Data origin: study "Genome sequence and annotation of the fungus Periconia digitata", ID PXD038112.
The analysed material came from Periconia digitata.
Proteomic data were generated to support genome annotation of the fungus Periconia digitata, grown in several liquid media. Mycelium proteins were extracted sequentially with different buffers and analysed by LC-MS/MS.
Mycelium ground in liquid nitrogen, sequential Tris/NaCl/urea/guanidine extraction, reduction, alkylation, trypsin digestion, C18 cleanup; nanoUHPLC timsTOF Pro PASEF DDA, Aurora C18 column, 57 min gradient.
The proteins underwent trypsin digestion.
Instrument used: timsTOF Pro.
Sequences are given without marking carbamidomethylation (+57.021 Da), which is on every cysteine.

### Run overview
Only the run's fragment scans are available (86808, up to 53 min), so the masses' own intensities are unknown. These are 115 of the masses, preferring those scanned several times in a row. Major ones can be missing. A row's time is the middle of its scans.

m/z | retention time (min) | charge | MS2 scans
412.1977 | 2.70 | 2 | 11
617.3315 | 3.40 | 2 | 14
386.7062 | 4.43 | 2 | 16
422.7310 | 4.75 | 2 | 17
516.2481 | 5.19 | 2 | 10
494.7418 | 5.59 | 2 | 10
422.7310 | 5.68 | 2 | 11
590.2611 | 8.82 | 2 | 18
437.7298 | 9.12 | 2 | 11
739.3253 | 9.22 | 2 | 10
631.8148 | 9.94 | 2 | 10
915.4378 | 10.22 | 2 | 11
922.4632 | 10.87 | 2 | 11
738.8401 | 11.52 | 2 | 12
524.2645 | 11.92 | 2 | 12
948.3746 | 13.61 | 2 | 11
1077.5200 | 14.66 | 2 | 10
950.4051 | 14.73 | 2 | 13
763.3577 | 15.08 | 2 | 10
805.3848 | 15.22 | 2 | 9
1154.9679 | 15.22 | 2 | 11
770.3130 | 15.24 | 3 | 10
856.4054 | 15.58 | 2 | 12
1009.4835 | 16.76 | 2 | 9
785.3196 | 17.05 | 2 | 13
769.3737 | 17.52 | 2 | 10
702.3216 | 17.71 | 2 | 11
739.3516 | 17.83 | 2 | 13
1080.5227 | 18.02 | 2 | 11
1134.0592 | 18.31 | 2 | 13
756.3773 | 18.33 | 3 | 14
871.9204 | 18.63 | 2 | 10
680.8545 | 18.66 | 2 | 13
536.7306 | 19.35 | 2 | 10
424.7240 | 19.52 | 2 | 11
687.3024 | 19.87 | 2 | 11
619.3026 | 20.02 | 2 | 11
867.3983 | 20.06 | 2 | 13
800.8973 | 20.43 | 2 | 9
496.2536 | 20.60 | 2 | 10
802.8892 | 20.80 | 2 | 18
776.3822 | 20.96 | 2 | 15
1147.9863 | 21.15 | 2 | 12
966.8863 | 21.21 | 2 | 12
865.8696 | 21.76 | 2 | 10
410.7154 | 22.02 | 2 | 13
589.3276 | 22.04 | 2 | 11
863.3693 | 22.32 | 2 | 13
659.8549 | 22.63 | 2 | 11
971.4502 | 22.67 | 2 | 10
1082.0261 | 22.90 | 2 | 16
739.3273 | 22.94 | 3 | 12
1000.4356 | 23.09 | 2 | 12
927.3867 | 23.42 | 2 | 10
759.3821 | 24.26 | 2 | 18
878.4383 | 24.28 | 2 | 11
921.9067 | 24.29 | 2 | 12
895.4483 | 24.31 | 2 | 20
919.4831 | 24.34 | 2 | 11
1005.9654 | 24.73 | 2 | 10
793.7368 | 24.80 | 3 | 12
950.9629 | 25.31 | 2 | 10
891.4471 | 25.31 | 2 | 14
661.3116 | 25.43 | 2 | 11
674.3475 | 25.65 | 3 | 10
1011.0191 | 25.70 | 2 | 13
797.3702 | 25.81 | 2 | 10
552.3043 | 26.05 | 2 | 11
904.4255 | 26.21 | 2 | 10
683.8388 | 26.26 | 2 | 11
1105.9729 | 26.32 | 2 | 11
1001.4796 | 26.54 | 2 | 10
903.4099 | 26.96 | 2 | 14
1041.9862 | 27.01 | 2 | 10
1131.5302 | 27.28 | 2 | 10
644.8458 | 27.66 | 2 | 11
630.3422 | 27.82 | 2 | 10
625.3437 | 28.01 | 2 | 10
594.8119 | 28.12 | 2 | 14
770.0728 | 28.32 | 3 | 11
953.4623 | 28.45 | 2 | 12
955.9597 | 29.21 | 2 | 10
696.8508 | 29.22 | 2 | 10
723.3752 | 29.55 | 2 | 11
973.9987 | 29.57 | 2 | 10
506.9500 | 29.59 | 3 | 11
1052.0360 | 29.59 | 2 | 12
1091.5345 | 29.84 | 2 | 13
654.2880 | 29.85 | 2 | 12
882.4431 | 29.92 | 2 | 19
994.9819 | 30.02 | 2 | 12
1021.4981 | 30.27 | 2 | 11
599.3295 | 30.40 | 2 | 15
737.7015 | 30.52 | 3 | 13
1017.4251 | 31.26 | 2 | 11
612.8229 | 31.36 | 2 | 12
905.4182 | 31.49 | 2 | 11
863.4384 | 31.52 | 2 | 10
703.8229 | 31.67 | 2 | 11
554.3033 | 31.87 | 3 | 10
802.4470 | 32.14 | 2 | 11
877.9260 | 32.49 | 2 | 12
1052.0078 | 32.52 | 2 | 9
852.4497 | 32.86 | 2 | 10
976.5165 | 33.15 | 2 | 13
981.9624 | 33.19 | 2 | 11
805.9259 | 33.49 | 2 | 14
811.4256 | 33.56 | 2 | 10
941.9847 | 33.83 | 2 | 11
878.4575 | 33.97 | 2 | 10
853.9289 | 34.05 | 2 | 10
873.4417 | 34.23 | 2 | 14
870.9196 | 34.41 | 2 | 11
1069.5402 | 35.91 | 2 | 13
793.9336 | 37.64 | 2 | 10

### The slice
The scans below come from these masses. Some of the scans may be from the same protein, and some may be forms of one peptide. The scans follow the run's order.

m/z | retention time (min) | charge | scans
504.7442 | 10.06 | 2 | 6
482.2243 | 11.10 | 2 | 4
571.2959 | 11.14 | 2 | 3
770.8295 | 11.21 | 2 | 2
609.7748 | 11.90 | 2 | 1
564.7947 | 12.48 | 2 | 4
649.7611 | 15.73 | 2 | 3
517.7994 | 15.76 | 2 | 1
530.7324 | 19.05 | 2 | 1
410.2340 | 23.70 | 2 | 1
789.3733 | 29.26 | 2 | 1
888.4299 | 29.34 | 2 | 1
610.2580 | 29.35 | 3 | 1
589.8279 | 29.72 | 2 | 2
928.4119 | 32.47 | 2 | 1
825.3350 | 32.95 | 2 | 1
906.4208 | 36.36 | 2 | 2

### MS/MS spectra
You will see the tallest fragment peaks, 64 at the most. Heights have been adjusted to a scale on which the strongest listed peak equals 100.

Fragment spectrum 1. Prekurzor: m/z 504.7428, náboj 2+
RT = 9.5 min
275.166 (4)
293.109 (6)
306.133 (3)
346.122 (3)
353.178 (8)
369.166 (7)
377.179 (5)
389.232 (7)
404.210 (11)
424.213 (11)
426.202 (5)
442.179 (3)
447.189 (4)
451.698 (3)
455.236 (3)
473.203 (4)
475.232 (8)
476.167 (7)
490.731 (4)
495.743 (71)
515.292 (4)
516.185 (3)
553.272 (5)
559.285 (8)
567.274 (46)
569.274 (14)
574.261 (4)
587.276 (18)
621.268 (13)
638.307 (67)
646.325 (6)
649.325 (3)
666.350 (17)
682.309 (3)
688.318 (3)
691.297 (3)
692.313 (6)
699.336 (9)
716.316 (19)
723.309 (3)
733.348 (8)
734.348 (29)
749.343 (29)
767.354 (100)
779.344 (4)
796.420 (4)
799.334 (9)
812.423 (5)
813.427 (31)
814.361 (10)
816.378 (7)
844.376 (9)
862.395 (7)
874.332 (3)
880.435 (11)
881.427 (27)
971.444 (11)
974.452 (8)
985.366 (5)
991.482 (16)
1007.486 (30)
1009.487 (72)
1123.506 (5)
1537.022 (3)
Peak labels:
- y2, 275.166
- y3, 404.210
- y4, 567.274
- y5, 638.307
- y6, 767.354
- y7, 880.435
- b6, 734.348
- b7, 862.395
- y6-H2O, 749.343
- b3-H2O, 353.178
- b4-H2O, 424.213
- b5-H2O, 587.276
- b6-H2O, 716.316
- b7-H2O, 844.376
- prec-H2O^2, 495.743
- internal YE, 293.109
Matches:
- QIEAYEQK, probability 90%
From: ABC transporter domain-containing protein (PDIGIT_LOCUS3732, A0A9W4U8C4)

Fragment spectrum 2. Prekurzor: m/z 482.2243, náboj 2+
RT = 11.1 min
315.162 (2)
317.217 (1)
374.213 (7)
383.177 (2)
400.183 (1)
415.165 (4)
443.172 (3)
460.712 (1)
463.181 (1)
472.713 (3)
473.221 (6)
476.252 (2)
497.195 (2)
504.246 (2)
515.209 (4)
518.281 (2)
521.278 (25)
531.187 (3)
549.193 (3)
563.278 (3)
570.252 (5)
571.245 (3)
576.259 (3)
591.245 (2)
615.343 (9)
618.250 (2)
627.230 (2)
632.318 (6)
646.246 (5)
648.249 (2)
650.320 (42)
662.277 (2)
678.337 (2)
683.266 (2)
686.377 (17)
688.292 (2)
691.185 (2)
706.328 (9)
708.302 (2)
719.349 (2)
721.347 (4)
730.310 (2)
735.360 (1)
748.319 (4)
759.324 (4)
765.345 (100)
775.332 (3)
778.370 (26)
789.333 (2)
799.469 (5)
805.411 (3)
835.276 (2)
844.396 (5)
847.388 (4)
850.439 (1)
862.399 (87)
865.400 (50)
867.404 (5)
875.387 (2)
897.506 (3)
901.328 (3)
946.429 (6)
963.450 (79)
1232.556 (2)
Peak labels:
- y3, 374.213
- y4, 521.278
- y5, 650.320
- y6, 765.345
- y6^2, 383.177
- y7, 862.399
- b4, 443.172
- b7, 789.333
- y4-NH3, 504.246
- y6-NH3, 748.319
- prec-H2O^2, 473.221
- prec, 963.450
- internal DEFA, 463.181
- internal PDEFAQ, 688.292
Matches:
- TPDEFAQR, probability 99%
From: ABC transporter domain-containing protein (PDIGIT_LOCUS3732, A0A9W4U8C4)

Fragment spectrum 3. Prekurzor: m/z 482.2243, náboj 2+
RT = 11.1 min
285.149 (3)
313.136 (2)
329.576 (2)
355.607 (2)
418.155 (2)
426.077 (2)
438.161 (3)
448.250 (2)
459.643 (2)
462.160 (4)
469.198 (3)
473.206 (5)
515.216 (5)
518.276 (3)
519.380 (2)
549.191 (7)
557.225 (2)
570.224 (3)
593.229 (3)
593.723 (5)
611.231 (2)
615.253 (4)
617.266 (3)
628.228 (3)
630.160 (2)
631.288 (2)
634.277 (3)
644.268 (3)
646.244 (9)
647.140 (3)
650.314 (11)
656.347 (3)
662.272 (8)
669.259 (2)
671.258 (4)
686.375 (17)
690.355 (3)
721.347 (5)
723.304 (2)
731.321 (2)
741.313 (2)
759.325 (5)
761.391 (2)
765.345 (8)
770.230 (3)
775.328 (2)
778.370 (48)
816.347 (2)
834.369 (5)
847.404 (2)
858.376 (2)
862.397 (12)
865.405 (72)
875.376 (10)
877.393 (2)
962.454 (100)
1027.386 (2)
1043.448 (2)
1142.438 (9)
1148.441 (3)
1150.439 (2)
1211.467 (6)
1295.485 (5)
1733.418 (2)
The same precursor as scan 2 and at about the same time. Shared peaks include that scan's y5, y6 and y7.
Peak labels:
- y5, 650.314
- y6, 765.345
- y7, 862.397
Matches:
- TPDEFAQR, probability 90%
From: ABC transporter domain-containing protein (PDIGIT_LOCUS3732, A0A9W4U8C4)

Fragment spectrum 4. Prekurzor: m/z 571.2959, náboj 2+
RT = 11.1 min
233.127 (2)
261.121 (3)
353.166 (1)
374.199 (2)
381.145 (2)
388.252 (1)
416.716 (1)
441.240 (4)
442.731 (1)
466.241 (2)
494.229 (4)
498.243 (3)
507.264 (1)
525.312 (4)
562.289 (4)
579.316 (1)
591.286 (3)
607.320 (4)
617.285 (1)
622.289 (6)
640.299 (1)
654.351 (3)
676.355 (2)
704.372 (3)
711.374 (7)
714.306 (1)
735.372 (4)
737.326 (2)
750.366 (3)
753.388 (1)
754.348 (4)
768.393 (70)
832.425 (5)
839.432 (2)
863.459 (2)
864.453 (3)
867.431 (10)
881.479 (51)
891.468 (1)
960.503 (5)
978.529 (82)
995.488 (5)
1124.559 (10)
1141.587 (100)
Peak labels:
- y3, 388.252
- y4, 525.312
- y5, 654.351
- y6, 711.374
- y7, 768.393
- y8, 881.479
- y8^2, 441.240
- y9, 978.529
- b2, 261.121
- b3, 374.199
- b6, 617.285
- b7, 754.348
- b8, 867.431
- b9, 995.488
- b9^2, 498.243
- y8-H2O, 863.459
- y8-NH3, 864.453
- y9-H2O, 960.503
- a2, 233.127
- a8, 839.432
- prec-H2O^2, 562.289
- prec, 1141.587
- internal PIGGEH, 591.286
Matches:
- YPIGGEHLQK, probability 99%
From: ABC transporter domain-containing protein (PDIGIT_LOCUS3732, A0A9W4U8C4)

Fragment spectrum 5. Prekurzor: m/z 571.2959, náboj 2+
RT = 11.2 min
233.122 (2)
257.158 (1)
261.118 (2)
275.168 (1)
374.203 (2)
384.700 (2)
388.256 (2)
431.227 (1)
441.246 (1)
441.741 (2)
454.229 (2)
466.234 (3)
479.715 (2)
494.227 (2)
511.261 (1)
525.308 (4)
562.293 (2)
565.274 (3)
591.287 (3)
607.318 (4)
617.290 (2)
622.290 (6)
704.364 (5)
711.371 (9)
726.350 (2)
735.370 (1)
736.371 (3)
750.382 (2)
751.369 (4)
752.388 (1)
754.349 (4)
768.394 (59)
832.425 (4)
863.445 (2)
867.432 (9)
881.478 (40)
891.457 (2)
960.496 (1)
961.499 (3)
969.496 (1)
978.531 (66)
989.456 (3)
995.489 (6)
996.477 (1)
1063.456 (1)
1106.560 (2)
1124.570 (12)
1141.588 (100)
The same precursor as scan 4 and at about the same time. Recurring here: scan 4's b9, y3, y4, y6, y7, y8, y8^2 and y9.
Peak labels:
- y2, 275.168
- y3, 388.256
- y4, 525.308
- y6, 711.371
- y7, 768.394
- y7^2, 384.700
- y8, 881.478
- y8^2, 441.246
- y9, 978.531
- b2, 261.118
- b3, 374.203
- b4, 431.227
- b6, 617.290
- b7, 754.349
- b8, 867.432
- b9, 995.489
- y2-H2O, 257.158
- y7-H2O, 750.382
- y7-NH3, 751.369
- y9-NH3, 961.499
- a7, 726.350
- prec-H2O^2, 562.293
- prec, 1141.588
- internal PIGGE, 454.229
- internal PIGGEH, 591.287
Matches:
- YPIGGEHLQK, probability 99%
From: ABC transporter domain-containing protein (PDIGIT_LOCUS3732, A0A9W4U8C4)

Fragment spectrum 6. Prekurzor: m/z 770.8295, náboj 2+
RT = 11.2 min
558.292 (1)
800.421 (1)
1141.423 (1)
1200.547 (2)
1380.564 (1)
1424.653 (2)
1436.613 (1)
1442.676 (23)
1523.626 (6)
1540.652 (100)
Peak labels:
- y6, 558.292
- y8, 800.421
- b10, 1141.423
- y12-H3PO4, 1200.547
Matches:
- NKS(+79.97)TDDLESAPAGR, probability 55%
- NKST(+79.97)DDLESAPAGR, probability 30%
- something unlisted, probability 15%
From: ABC transporter domain-containing protein (PDIGIT_LOCUS3732, A0A9W4U8C4)

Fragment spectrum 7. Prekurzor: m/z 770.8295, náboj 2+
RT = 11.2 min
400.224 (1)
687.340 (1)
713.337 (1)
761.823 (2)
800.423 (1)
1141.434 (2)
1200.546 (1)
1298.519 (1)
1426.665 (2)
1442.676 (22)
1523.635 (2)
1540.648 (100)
Peak labels:
- y4, 400.224
- y7, 687.340
- y8, 800.423
- y12, 1298.519
- b10, 1141.434
- y12-H3PO4, 1200.546
- prec-H2O^2, 761.823
- prec, 1540.648
Matches:
- NKS(+79.97)TDDLESAPAGR, probability 55%
- NKST(+79.97)DDLESAPAGR, probability 30%
- something unlisted, probability 15%
From: ABC transporter domain-containing protein (PDIGIT_LOCUS3732, A0A9W4U8C4)

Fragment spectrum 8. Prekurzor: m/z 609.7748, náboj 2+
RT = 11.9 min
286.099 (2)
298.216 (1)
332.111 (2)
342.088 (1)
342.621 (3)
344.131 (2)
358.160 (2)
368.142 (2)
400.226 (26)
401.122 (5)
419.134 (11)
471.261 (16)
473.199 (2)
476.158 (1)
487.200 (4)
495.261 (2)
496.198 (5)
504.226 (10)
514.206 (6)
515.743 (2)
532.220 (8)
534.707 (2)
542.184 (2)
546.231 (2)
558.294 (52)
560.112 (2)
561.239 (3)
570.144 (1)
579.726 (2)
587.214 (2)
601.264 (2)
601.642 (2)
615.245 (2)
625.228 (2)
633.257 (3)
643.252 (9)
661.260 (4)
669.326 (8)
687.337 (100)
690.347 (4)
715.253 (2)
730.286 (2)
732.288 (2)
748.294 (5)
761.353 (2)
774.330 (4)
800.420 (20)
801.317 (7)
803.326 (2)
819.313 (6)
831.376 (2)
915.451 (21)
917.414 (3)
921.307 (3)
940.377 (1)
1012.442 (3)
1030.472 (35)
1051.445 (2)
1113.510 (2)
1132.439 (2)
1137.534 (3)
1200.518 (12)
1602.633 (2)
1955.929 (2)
Peak labels:
- y4, 400.226
- y5, 471.261
- y6, 558.294
- y7, 687.337
- y8, 800.420
- y9, 915.451
- y10, 1030.472
- y10^2, 515.743
- b4, 419.134
- b5, 532.220
- b6, 661.260
- b7, 748.294
- y7-H2O, 669.326
- y11-H2O, 1113.510
- b3-H2O, 286.099
- b4-H2O, 401.122
- b5-H2O, 514.206
- b6-H2O, 643.252
- b7-H2O, 730.286
- b8-H2O, 801.317
- a5, 504.226
- prec-NH3^2, 601.264
- internal DLE, 358.160
Matches:
- STDDLESAPAGR, probability 99%
From: ABC transporter domain-containing protein (PDIGIT_LOCUS3732, A0A9W4U8C4)

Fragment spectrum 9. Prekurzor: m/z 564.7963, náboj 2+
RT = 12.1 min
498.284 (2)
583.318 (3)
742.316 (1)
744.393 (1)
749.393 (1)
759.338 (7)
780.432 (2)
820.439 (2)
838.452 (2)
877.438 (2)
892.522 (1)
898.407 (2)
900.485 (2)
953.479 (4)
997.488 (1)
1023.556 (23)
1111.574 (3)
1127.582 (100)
Peak labels:
- y6, 759.338
- b7, 838.452
- b8, 953.479
- y6-NH3, 742.316
- y7-NH3, 898.407
- y8-NH3, 997.488
- b7-H2O, 820.439
Matches:
- IVRPGWEDR at M+1, probability 90%
From: ABC transporter domain-containing protein (PDIGIT_LOCUS3732, A0A9W4U8C4)

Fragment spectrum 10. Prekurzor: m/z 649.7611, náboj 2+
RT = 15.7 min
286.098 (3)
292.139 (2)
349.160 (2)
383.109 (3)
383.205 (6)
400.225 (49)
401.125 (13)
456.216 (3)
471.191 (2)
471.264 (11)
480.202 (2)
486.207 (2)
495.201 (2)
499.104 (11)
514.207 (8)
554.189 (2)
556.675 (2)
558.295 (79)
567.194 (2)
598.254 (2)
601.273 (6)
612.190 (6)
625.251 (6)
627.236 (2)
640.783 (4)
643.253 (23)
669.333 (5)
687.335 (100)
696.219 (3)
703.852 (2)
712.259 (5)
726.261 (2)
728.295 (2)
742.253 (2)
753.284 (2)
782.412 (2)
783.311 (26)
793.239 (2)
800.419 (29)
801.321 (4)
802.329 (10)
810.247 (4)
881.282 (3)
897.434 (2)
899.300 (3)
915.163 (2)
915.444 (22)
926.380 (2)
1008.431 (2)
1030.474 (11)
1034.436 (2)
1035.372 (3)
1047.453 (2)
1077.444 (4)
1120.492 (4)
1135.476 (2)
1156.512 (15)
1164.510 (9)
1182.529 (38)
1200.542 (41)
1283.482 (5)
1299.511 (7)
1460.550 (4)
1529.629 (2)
Against scan 8, the neutral mass is about 79.97 Da heavier. Recurring here: scan 8's y4, y5, y6, y7, y8, y9 and y10. Moved by the same mass: that scan's b4 to 499.104, b5 to 612.190.
Peak labels:
- y4, 400.225
- y5, 471.264
- y6, 558.295
- y7, 687.335
- y8, 800.419
- y9, 915.444
- y10, 1030.474
- b4, 499.104
- b5, 612.190
- b8, 899.300
- y4-NH3, 383.205
- y7-H2O, 669.333
- y8-H2O, 782.412
- y9-H2O, 897.434
- b3-H3PO4, 286.098
- b4-H3PO4, 401.125
- b5-H3PO4, 514.207
- b6-H3PO4, 643.253
- b7-H2O, 810.247
- b8-H3PO4, 801.321
- b8-H2O, 881.282
Matches:
- S(+79.97)TDDLESAPAGR, probability 60%
- ST(+79.97)DDLESAPAGR, probability 35%
From: ABC transporter domain-containing protein (PDIGIT_LOCUS3732, A0A9W4U8C4)

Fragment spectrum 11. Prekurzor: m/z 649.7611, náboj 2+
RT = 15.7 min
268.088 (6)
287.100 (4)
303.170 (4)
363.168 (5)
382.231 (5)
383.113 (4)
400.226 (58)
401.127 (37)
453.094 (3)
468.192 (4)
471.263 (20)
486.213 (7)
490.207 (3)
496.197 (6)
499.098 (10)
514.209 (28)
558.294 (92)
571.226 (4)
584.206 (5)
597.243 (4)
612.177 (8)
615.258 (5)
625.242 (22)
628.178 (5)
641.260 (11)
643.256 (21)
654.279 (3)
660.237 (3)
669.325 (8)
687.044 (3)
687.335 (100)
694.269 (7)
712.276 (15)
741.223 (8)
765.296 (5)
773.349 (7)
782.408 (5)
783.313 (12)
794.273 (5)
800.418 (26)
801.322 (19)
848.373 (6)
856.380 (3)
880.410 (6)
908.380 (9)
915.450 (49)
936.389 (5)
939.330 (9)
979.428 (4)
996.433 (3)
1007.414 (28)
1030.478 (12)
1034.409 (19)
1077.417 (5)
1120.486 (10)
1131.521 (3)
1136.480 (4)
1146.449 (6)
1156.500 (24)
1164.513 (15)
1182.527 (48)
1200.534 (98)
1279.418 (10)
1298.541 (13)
Compared with scan 8, the neutral mass is about 79.97 Da heavier. Shared peaks include scan 8's y4, y5, y6, y7, y8, y9 and y10. Shifted by that mass: that scan's b4 to 499.098, b6 to 741.223.
Peak labels:
- y3, 303.170
- y4, 400.226
- y5, 471.263
- y6, 558.294
- y7, 687.335
- y8, 800.418
- y9, 915.450
- y10, 1030.478
- y11, 1131.521
- b4, 499.098
- b5, 612.177
- b6, 741.223
- y7-H2O, 669.325
- y8-H2O, 782.408
- b4-H3PO4, 401.127
- b5-H3PO4, 514.209
- b6-H3PO4, 643.256
- b8-H3PO4, 801.322
Matches:
- S(+79.97)TDDLESAPAGR, probability 90%
- ST(+79.97)DDLESAPAGR, probability 10%
From: ABC transporter domain-containing protein (PDIGIT_LOCUS3732, A0A9W4U8C4)

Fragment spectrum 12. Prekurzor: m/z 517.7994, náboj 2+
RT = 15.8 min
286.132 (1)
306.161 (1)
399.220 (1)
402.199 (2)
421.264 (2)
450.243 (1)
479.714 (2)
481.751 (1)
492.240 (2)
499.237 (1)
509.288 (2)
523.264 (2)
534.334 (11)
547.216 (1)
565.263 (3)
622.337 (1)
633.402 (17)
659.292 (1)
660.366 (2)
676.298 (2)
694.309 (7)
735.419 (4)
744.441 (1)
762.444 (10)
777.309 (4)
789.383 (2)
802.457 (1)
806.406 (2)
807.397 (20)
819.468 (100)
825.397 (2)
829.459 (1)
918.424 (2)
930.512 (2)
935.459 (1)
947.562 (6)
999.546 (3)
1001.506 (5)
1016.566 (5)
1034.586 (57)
Peak labels:
- y3, 421.264
- y4, 534.334
- y5, 633.402
- y6, 762.444
- y7, 819.468
- y8, 947.562
- b4, 402.199
- y6-H2O, 744.441
- y7-NH3, 802.457
- prec-NH3^2, 509.288
- internal GEVL, 399.220
Matches:
- SKGEVLVFR, probability 99%
From: ABC transporter domain-containing protein (PDIGIT_LOCUS3732, A0A9W4U8C4)
Further peaks fit a co-eluting peptide: TQLEDFQR (2+, m/z 518.75): y3 450.243, y5 694.309, y6 807.397, y7 935.459

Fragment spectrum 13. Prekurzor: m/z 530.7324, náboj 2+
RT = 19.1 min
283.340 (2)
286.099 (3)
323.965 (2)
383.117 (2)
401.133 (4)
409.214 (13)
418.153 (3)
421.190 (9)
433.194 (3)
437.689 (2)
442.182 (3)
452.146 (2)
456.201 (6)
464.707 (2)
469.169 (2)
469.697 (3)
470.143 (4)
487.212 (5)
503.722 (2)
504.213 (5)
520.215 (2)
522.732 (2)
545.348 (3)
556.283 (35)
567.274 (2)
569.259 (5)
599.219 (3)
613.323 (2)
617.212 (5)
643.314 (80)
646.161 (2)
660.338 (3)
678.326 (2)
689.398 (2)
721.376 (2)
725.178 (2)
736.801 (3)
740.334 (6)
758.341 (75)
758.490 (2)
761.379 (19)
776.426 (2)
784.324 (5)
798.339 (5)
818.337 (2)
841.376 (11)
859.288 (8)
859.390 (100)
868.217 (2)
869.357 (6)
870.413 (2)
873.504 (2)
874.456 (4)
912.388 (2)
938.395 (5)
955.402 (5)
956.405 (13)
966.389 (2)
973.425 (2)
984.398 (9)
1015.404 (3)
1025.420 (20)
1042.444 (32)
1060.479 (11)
Peak labels:
- y3, 409.214
- y4, 556.283
- y5, 643.314
- y6, 758.341
- y7, 859.390
- y8, 973.425
- b4, 418.153
- y6-H2O, 740.334
- y7-H2O, 841.376
- y7-H2O^2, 421.190
- y8-NH3, 956.405
- b3-NH3, 286.099
Matches:
- SNTDSFFSR, probability 99%
From: ABC transporter domain-containing protein (PDIGIT_LOCUS3732, A0A9W4U8C4)

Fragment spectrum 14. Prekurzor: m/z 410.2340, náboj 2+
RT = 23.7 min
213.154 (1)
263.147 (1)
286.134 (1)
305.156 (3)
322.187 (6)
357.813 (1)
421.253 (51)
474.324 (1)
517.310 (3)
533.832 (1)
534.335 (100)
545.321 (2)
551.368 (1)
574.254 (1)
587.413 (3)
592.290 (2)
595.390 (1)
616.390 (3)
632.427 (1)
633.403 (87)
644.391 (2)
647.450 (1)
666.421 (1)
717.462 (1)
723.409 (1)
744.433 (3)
Compared with scan 12, the neutral mass is about 215.13 Da lighter. Shared peaks include that scan's y3, y4 and y5.
Peak labels:
- y2, 322.187
- y3, 421.253
- y4, 534.335
- y5, 633.403
- y2-NH3, 305.156
- y4-NH3, 517.310
- y5-NH3, 616.390
- y6-H2O, 744.433
Matches:
- GEVLVFR, probability 98%
From: ABC transporter domain-containing protein (PDIGIT_LOCUS3732, A0A9W4U8C4)

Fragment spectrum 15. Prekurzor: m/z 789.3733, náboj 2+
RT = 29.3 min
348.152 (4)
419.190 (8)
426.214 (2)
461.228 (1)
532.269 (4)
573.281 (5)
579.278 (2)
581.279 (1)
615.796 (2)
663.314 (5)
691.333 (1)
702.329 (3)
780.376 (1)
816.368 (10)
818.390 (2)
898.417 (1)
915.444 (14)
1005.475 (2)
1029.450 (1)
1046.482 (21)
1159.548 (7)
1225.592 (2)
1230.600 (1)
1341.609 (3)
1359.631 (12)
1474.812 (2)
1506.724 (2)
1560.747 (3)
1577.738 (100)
Peak labels:
- y3, 426.214
- y4, 573.281
- y5, 702.329
- y6, 816.368
- y7, 915.444
- y8, 1046.482
- y9, 1159.548
- y10, 1230.600
- y10^2, 615.796
- y11, 1359.631
- y12, 1506.724
- b3, 348.152
- b4, 419.190
- b5, 532.269
- b6, 663.314
- b9, 1005.475
- y7-NH3, 898.417
- y8-NH3, 1029.450
- y11-H2O, 1341.609
- prec-H2O^2, 780.376
- prec, 1577.738
Matches:
- AFEALMVNEFHNR, probability 99%
From: ABC transporter domain-containing protein (PDIGIT_LOCUS3732, A0A9W4U8C4)

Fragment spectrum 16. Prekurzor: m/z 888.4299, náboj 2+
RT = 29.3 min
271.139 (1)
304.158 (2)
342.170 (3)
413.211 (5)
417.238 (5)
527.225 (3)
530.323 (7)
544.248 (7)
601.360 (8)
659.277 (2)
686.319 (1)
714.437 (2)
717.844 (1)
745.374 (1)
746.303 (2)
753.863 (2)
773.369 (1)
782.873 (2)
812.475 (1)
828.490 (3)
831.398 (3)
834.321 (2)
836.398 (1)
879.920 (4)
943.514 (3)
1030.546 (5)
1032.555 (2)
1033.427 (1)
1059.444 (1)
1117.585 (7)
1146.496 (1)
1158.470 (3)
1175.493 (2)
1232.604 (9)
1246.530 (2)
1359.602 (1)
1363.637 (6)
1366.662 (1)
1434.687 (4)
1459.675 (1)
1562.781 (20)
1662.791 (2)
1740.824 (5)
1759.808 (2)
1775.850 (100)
Peak labels:
- y2, 304.158
- y3, 417.238
- y4, 530.323
- y5, 601.360
- y6, 714.437
- y7, 828.490
- y8, 943.514
- y9, 1030.546
- y10, 1117.585
- y11, 1232.604
- y12, 1363.637
- y13, 1434.687
- y13^2, 717.844
- y16^2, 831.398
- b3, 271.139
- b4, 342.170
- b5, 413.211
- b6, 544.248
- b7, 659.277
- b8, 746.303
- b12, 1175.493
- b13, 1246.530
- b14, 1359.602
- y15-NH3^2, 773.369
- b6-NH3, 527.225
- b12-NH3, 1158.470
- prec-NH3^2, 879.920
- prec, 1775.850
Matches:
- NVGAAMDSSDNIAIIER, probability 99%
From: ABC transporter domain-containing protein (PDIGIT_LOCUS3732, A0A9W4U8C4)

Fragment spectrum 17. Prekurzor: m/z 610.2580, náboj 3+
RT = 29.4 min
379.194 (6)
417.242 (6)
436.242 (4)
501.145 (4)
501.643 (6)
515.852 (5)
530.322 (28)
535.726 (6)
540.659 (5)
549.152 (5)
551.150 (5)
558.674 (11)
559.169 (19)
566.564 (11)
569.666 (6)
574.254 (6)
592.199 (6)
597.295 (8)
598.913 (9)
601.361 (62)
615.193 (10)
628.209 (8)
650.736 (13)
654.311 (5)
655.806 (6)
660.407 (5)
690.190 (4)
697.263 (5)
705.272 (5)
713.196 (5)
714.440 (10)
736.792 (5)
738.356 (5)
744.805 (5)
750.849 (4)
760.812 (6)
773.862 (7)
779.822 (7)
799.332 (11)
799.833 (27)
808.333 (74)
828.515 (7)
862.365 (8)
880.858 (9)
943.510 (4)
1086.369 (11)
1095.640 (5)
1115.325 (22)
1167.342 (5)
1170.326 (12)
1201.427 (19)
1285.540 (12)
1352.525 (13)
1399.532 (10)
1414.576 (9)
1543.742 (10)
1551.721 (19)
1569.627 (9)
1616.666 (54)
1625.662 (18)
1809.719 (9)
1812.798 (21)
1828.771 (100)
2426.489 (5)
Compared with scan 16, this peptide measures about 52.91 Da heavier. Shared peaks include scan 16's y3, y4, y5, y6 and y8.
Peak labels:
- y3, 417.242
- y4, 530.322
- y5, 601.361
- y6, 714.440
- y8, 943.510
- y11, 1285.540
- y14^2, 779.822
- y15^2, 808.333
- b11, 1115.325
- y12-NH3, 1399.532
- y15-H2O^2, 799.332
- y15-NH3^2, 799.833
Matches:
- NVGAAMDSSDNIAIIER plus an iron(III) ion in place of three protons (+52.911 Da), site not determined, probability 90%
From: ABC transporter domain-containing protein (PDIGIT_LOCUS3732, A0A9W4U8C4)

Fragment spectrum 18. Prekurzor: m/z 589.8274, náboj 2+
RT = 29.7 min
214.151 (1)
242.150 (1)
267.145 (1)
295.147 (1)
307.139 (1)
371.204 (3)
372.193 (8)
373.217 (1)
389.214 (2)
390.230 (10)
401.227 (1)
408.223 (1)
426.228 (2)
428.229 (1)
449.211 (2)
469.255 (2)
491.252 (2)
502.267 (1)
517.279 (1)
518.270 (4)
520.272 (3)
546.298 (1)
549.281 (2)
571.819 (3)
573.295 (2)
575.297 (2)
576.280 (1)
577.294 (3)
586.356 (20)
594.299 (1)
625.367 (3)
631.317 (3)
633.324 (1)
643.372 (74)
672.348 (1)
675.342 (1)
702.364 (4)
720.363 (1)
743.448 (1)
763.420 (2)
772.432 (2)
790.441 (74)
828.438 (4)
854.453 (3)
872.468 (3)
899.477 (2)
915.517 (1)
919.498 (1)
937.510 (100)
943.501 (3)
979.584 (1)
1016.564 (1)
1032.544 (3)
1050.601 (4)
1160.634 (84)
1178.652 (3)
Peak labels:
- y4, 390.230
- y6, 586.356
- y7, 643.372
- y8, 790.441
- y9, 937.510
- y9^2, 469.255
- y10, 1050.601
- b2, 242.150
- b3, 389.214
- b10, 1032.544
- y7-H2O, 625.367
- y8-H2O, 772.432
- y9-H2O, 919.498
- y10-NH3^2, 517.279
- b3-H2O, 371.204
- b3-NH3, 372.193
- b4-H2O, 518.270
- b5-H2O, 575.297
- b5-NH3, 576.280
- b6-H2O, 672.348
- b8-H2O, 872.468
- b9-H2O, 943.501
- a2, 214.151
- prec, 1178.652
- internal IFF, 408.223
Matches:
- QIFFGPVTAAK, probability 99%
From: ABC transporter domain-containing protein (PDIGIT_LOCUS3732, A0A9W4U8C4)

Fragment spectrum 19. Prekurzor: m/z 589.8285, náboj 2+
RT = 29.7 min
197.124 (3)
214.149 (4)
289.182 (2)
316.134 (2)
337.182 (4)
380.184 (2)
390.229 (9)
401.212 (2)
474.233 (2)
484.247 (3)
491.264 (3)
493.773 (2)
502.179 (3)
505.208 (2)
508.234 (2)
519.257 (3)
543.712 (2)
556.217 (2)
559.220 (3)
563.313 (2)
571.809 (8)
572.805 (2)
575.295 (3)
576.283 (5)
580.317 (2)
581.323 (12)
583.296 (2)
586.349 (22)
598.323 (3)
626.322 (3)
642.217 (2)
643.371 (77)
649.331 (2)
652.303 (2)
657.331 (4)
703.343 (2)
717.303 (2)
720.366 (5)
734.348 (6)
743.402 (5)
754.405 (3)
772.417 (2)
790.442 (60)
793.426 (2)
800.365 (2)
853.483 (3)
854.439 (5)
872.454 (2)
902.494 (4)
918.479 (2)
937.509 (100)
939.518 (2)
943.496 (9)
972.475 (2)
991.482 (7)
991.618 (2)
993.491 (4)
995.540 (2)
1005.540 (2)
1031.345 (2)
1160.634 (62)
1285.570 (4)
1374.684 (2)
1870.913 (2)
The same precursor as scan 18 and at about the same time. Recurring here: that scan's y4, y6, y7, y8 and y9.
Peak labels:
- y3, 289.182
- y4, 390.229
- y6, 586.349
- y7, 643.371
- y8, 790.442
- y9, 937.509
- y8-H2O, 772.417
- b4-NH3, 519.257
- b5-H2O, 575.295
- b5-NH3, 576.283
- b8-H2O, 872.454
- b9-H2O, 943.496
- a2, 214.149
- prec-NH3^2, 581.323
- internal FGPV, 401.212
Matches:
- QIFFGPVTAAK, probability 99%
From: ABC transporter domain-containing protein (PDIGIT_LOCUS3732, A0A9W4U8C4)

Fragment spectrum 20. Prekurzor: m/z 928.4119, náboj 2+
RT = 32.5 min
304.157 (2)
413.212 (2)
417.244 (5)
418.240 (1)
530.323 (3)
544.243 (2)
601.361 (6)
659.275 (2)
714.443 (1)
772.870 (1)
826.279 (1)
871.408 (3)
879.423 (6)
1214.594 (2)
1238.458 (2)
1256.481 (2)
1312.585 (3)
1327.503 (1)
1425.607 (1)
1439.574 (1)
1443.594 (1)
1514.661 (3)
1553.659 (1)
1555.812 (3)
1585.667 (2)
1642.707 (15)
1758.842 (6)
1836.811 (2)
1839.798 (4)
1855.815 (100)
Against scan 16, the neutral mass is about 79.96 Da heavier. The peaks in common include scan 16's b5, b6, b7, y2, y3, y4, y5 and y6. Shifted by that mass: that scan's b8 to 826.279, b14 to 1439.574, y11 to 1312.585, y12 to 1443.594, y13 to 1514.661.
Peak labels:
- y2, 304.157
- y3, 417.244
- y4, 530.323
- y5, 601.361
- y6, 714.443
- y11, 1312.585
- y12, 1443.594
- y13, 1514.661
- y14, 1585.667
- y15, 1642.707
- y16^2, 871.408
- b5, 413.212
- b6, 544.243
- b7, 659.275
- b8, 826.279
- b14, 1439.574
- y11-H3PO4, 1214.594
- y12-H2O, 1425.607
- y15-H3PO4^2, 772.870
- b12-NH3, 1238.458
- prec-H3PO4^2, 879.423
- prec, 1855.815
Matches:
- NVGAAMDS(+79.97)SDNIAIIER, probability 65%
- NVGAAMDSS(+79.97)DNIAIIER, probability 35%
From: ABC transporter domain-containing protein (PDIGIT_LOCUS3732, A0A9W4U8C4)

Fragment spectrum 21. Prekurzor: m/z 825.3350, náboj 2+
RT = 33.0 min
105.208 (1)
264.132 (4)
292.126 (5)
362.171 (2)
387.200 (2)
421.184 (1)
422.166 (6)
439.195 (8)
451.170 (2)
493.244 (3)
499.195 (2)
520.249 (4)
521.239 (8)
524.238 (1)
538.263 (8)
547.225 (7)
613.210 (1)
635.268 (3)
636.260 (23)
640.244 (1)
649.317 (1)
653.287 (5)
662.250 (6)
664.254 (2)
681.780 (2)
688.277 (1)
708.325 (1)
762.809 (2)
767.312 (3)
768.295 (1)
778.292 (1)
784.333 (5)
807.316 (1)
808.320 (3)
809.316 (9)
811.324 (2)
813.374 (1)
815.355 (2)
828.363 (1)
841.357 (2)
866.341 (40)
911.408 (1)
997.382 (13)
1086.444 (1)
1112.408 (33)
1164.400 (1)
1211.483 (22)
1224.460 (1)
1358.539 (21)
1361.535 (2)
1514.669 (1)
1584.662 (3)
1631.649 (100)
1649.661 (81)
Peak labels:
- y3, 387.200
- y4, 547.225
- y5, 662.250
- y6, 809.316
- y7, 866.341
- y8, 997.382
- y8^2, 499.195
- y9, 1112.408
- y10, 1211.483
- y11, 1358.539
- b2, 292.126
- b3, 439.195
- b4, 538.263
- b5, 653.287
- b6, 784.333
- b7, 841.357
- b3-H2O, 421.184
- b3-NH3, 422.166
- b4-H2O, 520.249
- b4-NH3, 521.239
- b5-H2O, 635.268
- b5-NH3, 636.260
- b6-NH3, 767.312
- a2, 264.132
- prec, 1649.661
- internal FVD, 362.171
Matches:
- QYFVDMGFDCPDR, probability 99%
From: ABC transporter domain-containing protein (PDIGIT_LOCUS3732, A0A9W4U8C4)

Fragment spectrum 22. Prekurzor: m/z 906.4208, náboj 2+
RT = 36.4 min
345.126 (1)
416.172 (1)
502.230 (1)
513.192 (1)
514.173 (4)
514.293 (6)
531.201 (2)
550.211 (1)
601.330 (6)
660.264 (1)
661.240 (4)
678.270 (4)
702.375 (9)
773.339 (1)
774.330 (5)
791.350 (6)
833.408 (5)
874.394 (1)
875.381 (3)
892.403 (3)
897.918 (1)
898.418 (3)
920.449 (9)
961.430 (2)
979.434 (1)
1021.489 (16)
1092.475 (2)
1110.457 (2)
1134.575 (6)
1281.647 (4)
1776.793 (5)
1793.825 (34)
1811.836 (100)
Peak labels:
- y4, 514.293
- y5, 601.330
- y6, 702.375
- y7, 833.408
- y8, 920.449
- y9, 1021.489
- y10, 1134.575
- y11, 1281.647
- b4, 416.172
- b5, 531.201
- b6, 678.270
- b7, 791.350
- b8, 892.403
- b9, 979.434
- b10, 1110.457
- b5-H2O, 513.192
- b5-NH3, 514.173
- b6-H2O, 660.264
- b6-NH3, 661.240
- b7-H2O, 773.339
- b7-NH3, 774.330
- b8-H2O, 874.394
- b8-NH3, 875.381
- b9-H2O, 961.430
- b10-H2O, 1092.475
- prec-NH3^2, 897.918
- prec, 1811.836
Matches:
- QTDADFLTSMTSPLER, probability 99%
From: ABC transporter domain-containing protein (PDIGIT_LOCUS3732, A0A9W4U8C4)

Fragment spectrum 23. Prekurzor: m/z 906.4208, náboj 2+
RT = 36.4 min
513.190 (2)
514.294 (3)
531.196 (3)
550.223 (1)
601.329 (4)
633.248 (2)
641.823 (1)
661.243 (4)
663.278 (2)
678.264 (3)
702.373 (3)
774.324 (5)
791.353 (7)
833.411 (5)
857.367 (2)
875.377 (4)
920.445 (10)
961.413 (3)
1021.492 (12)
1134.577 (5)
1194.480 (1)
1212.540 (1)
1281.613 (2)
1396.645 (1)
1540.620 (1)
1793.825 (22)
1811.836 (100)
Same precursor as scan 22 and at about the same time. The peaks in common include scan 22's b7, y4, y5, y6, y7, y8, y9 and y10.
Peak labels:
- y4, 514.294
- y5, 601.329
- y6, 702.373
- y7, 833.411
- y8, 920.445
- y9, 1021.492
- y10, 1134.577
- b5, 531.196
- b6, 678.264
- b7, 791.353
- b5-H2O, 513.190
- b6-NH3, 661.243
- b7-NH3, 774.324
- b8-NH3, 875.377
- b9-H2O, 961.413
- b11-NH3, 1194.480
- prec, 1811.836
Matches:
- QTDADFLTSMTSPLER, probability 99%
From: ABC transporter domain-containing protein (PDIGIT_LOCUS3732, A0A9W4U8C4)

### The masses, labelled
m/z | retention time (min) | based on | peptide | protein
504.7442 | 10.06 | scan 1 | QIEAYEQK | ABC transporter domain-containing protein (A0A9W4U8C4)
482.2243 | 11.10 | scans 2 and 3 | TPDEFAQR | ABC transporter domain-containing protein (A0A9W4U8C4)
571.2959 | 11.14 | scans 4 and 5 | YPIGGEHLQK | ABC transporter domain-containing protein (A0A9W4U8C4)
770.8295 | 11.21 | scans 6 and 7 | NKS(+79.97)TDDLESAPAGR (site uncertain) | ABC transporter domain-containing protein (A0A9W4U8C4)
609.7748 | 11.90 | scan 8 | STDDLESAPAGR | ABC transporter domain-containing protein (A0A9W4U8C4)
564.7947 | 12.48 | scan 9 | IVRPGWEDR at M+1 | ABC transporter domain-containing protein (A0A9W4U8C4)
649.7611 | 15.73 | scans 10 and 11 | S(+79.97)TDDLESAPAGR (site uncertain) | ABC transporter domain-containing protein (A0A9W4U8C4)
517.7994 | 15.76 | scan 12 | SKGEVLVFR | ABC transporter domain-containing protein (A0A9W4U8C4)
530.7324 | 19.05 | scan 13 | SNTDSFFSR | ABC transporter domain-containing protein (A0A9W4U8C4)
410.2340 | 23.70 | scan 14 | GEVLVFR | ABC transporter domain-containing protein (A0A9W4U8C4)
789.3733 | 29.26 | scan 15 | AFEALMVNEFHNR | ABC transporter domain-containing protein (A0A9W4U8C4)
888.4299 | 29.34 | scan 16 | NVGAAMDSSDNIAIIER | ABC transporter domain-containing protein (A0A9W4U8C4)
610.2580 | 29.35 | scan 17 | NVGAAMDSSDNIAIIER with an iron(III) ion in place of three protons (+52.911 Da); the site is not settled | ABC transporter domain-containing protein (A0A9W4U8C4)
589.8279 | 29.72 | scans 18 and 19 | QIFFGPVTAAK | ABC transporter domain-containing protein (A0A9W4U8C4)
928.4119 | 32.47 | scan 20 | NVGAAMDS(+79.97)SDNIAIIER (site uncertain) | ABC transporter domain-containing protein (A0A9W4U8C4)
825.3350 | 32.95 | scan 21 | QYFVDMGFDCPDR | ABC transporter domain-containing protein (A0A9W4U8C4)
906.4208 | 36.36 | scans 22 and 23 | QTDADFLTSMTSPLER | ABC transporter domain-containing protein (A0A9W4U8C4)

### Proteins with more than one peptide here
- Scans 1, 2, 3, 4, 5, 6, 7, 8, 9, 10, 11, 12, 13, 14, 15, 16, 17, 18, 19, 20, 21, 22 and 23: 14 peptides of ABC transporter domain-containing protein (PDIGIT_LOCUS3732, A0A9W4U8C4). These scans cover residues 409-457, 461-468, 481-498, 566-574, 724-736, 819-827 and 835-865 of its 1561 residues.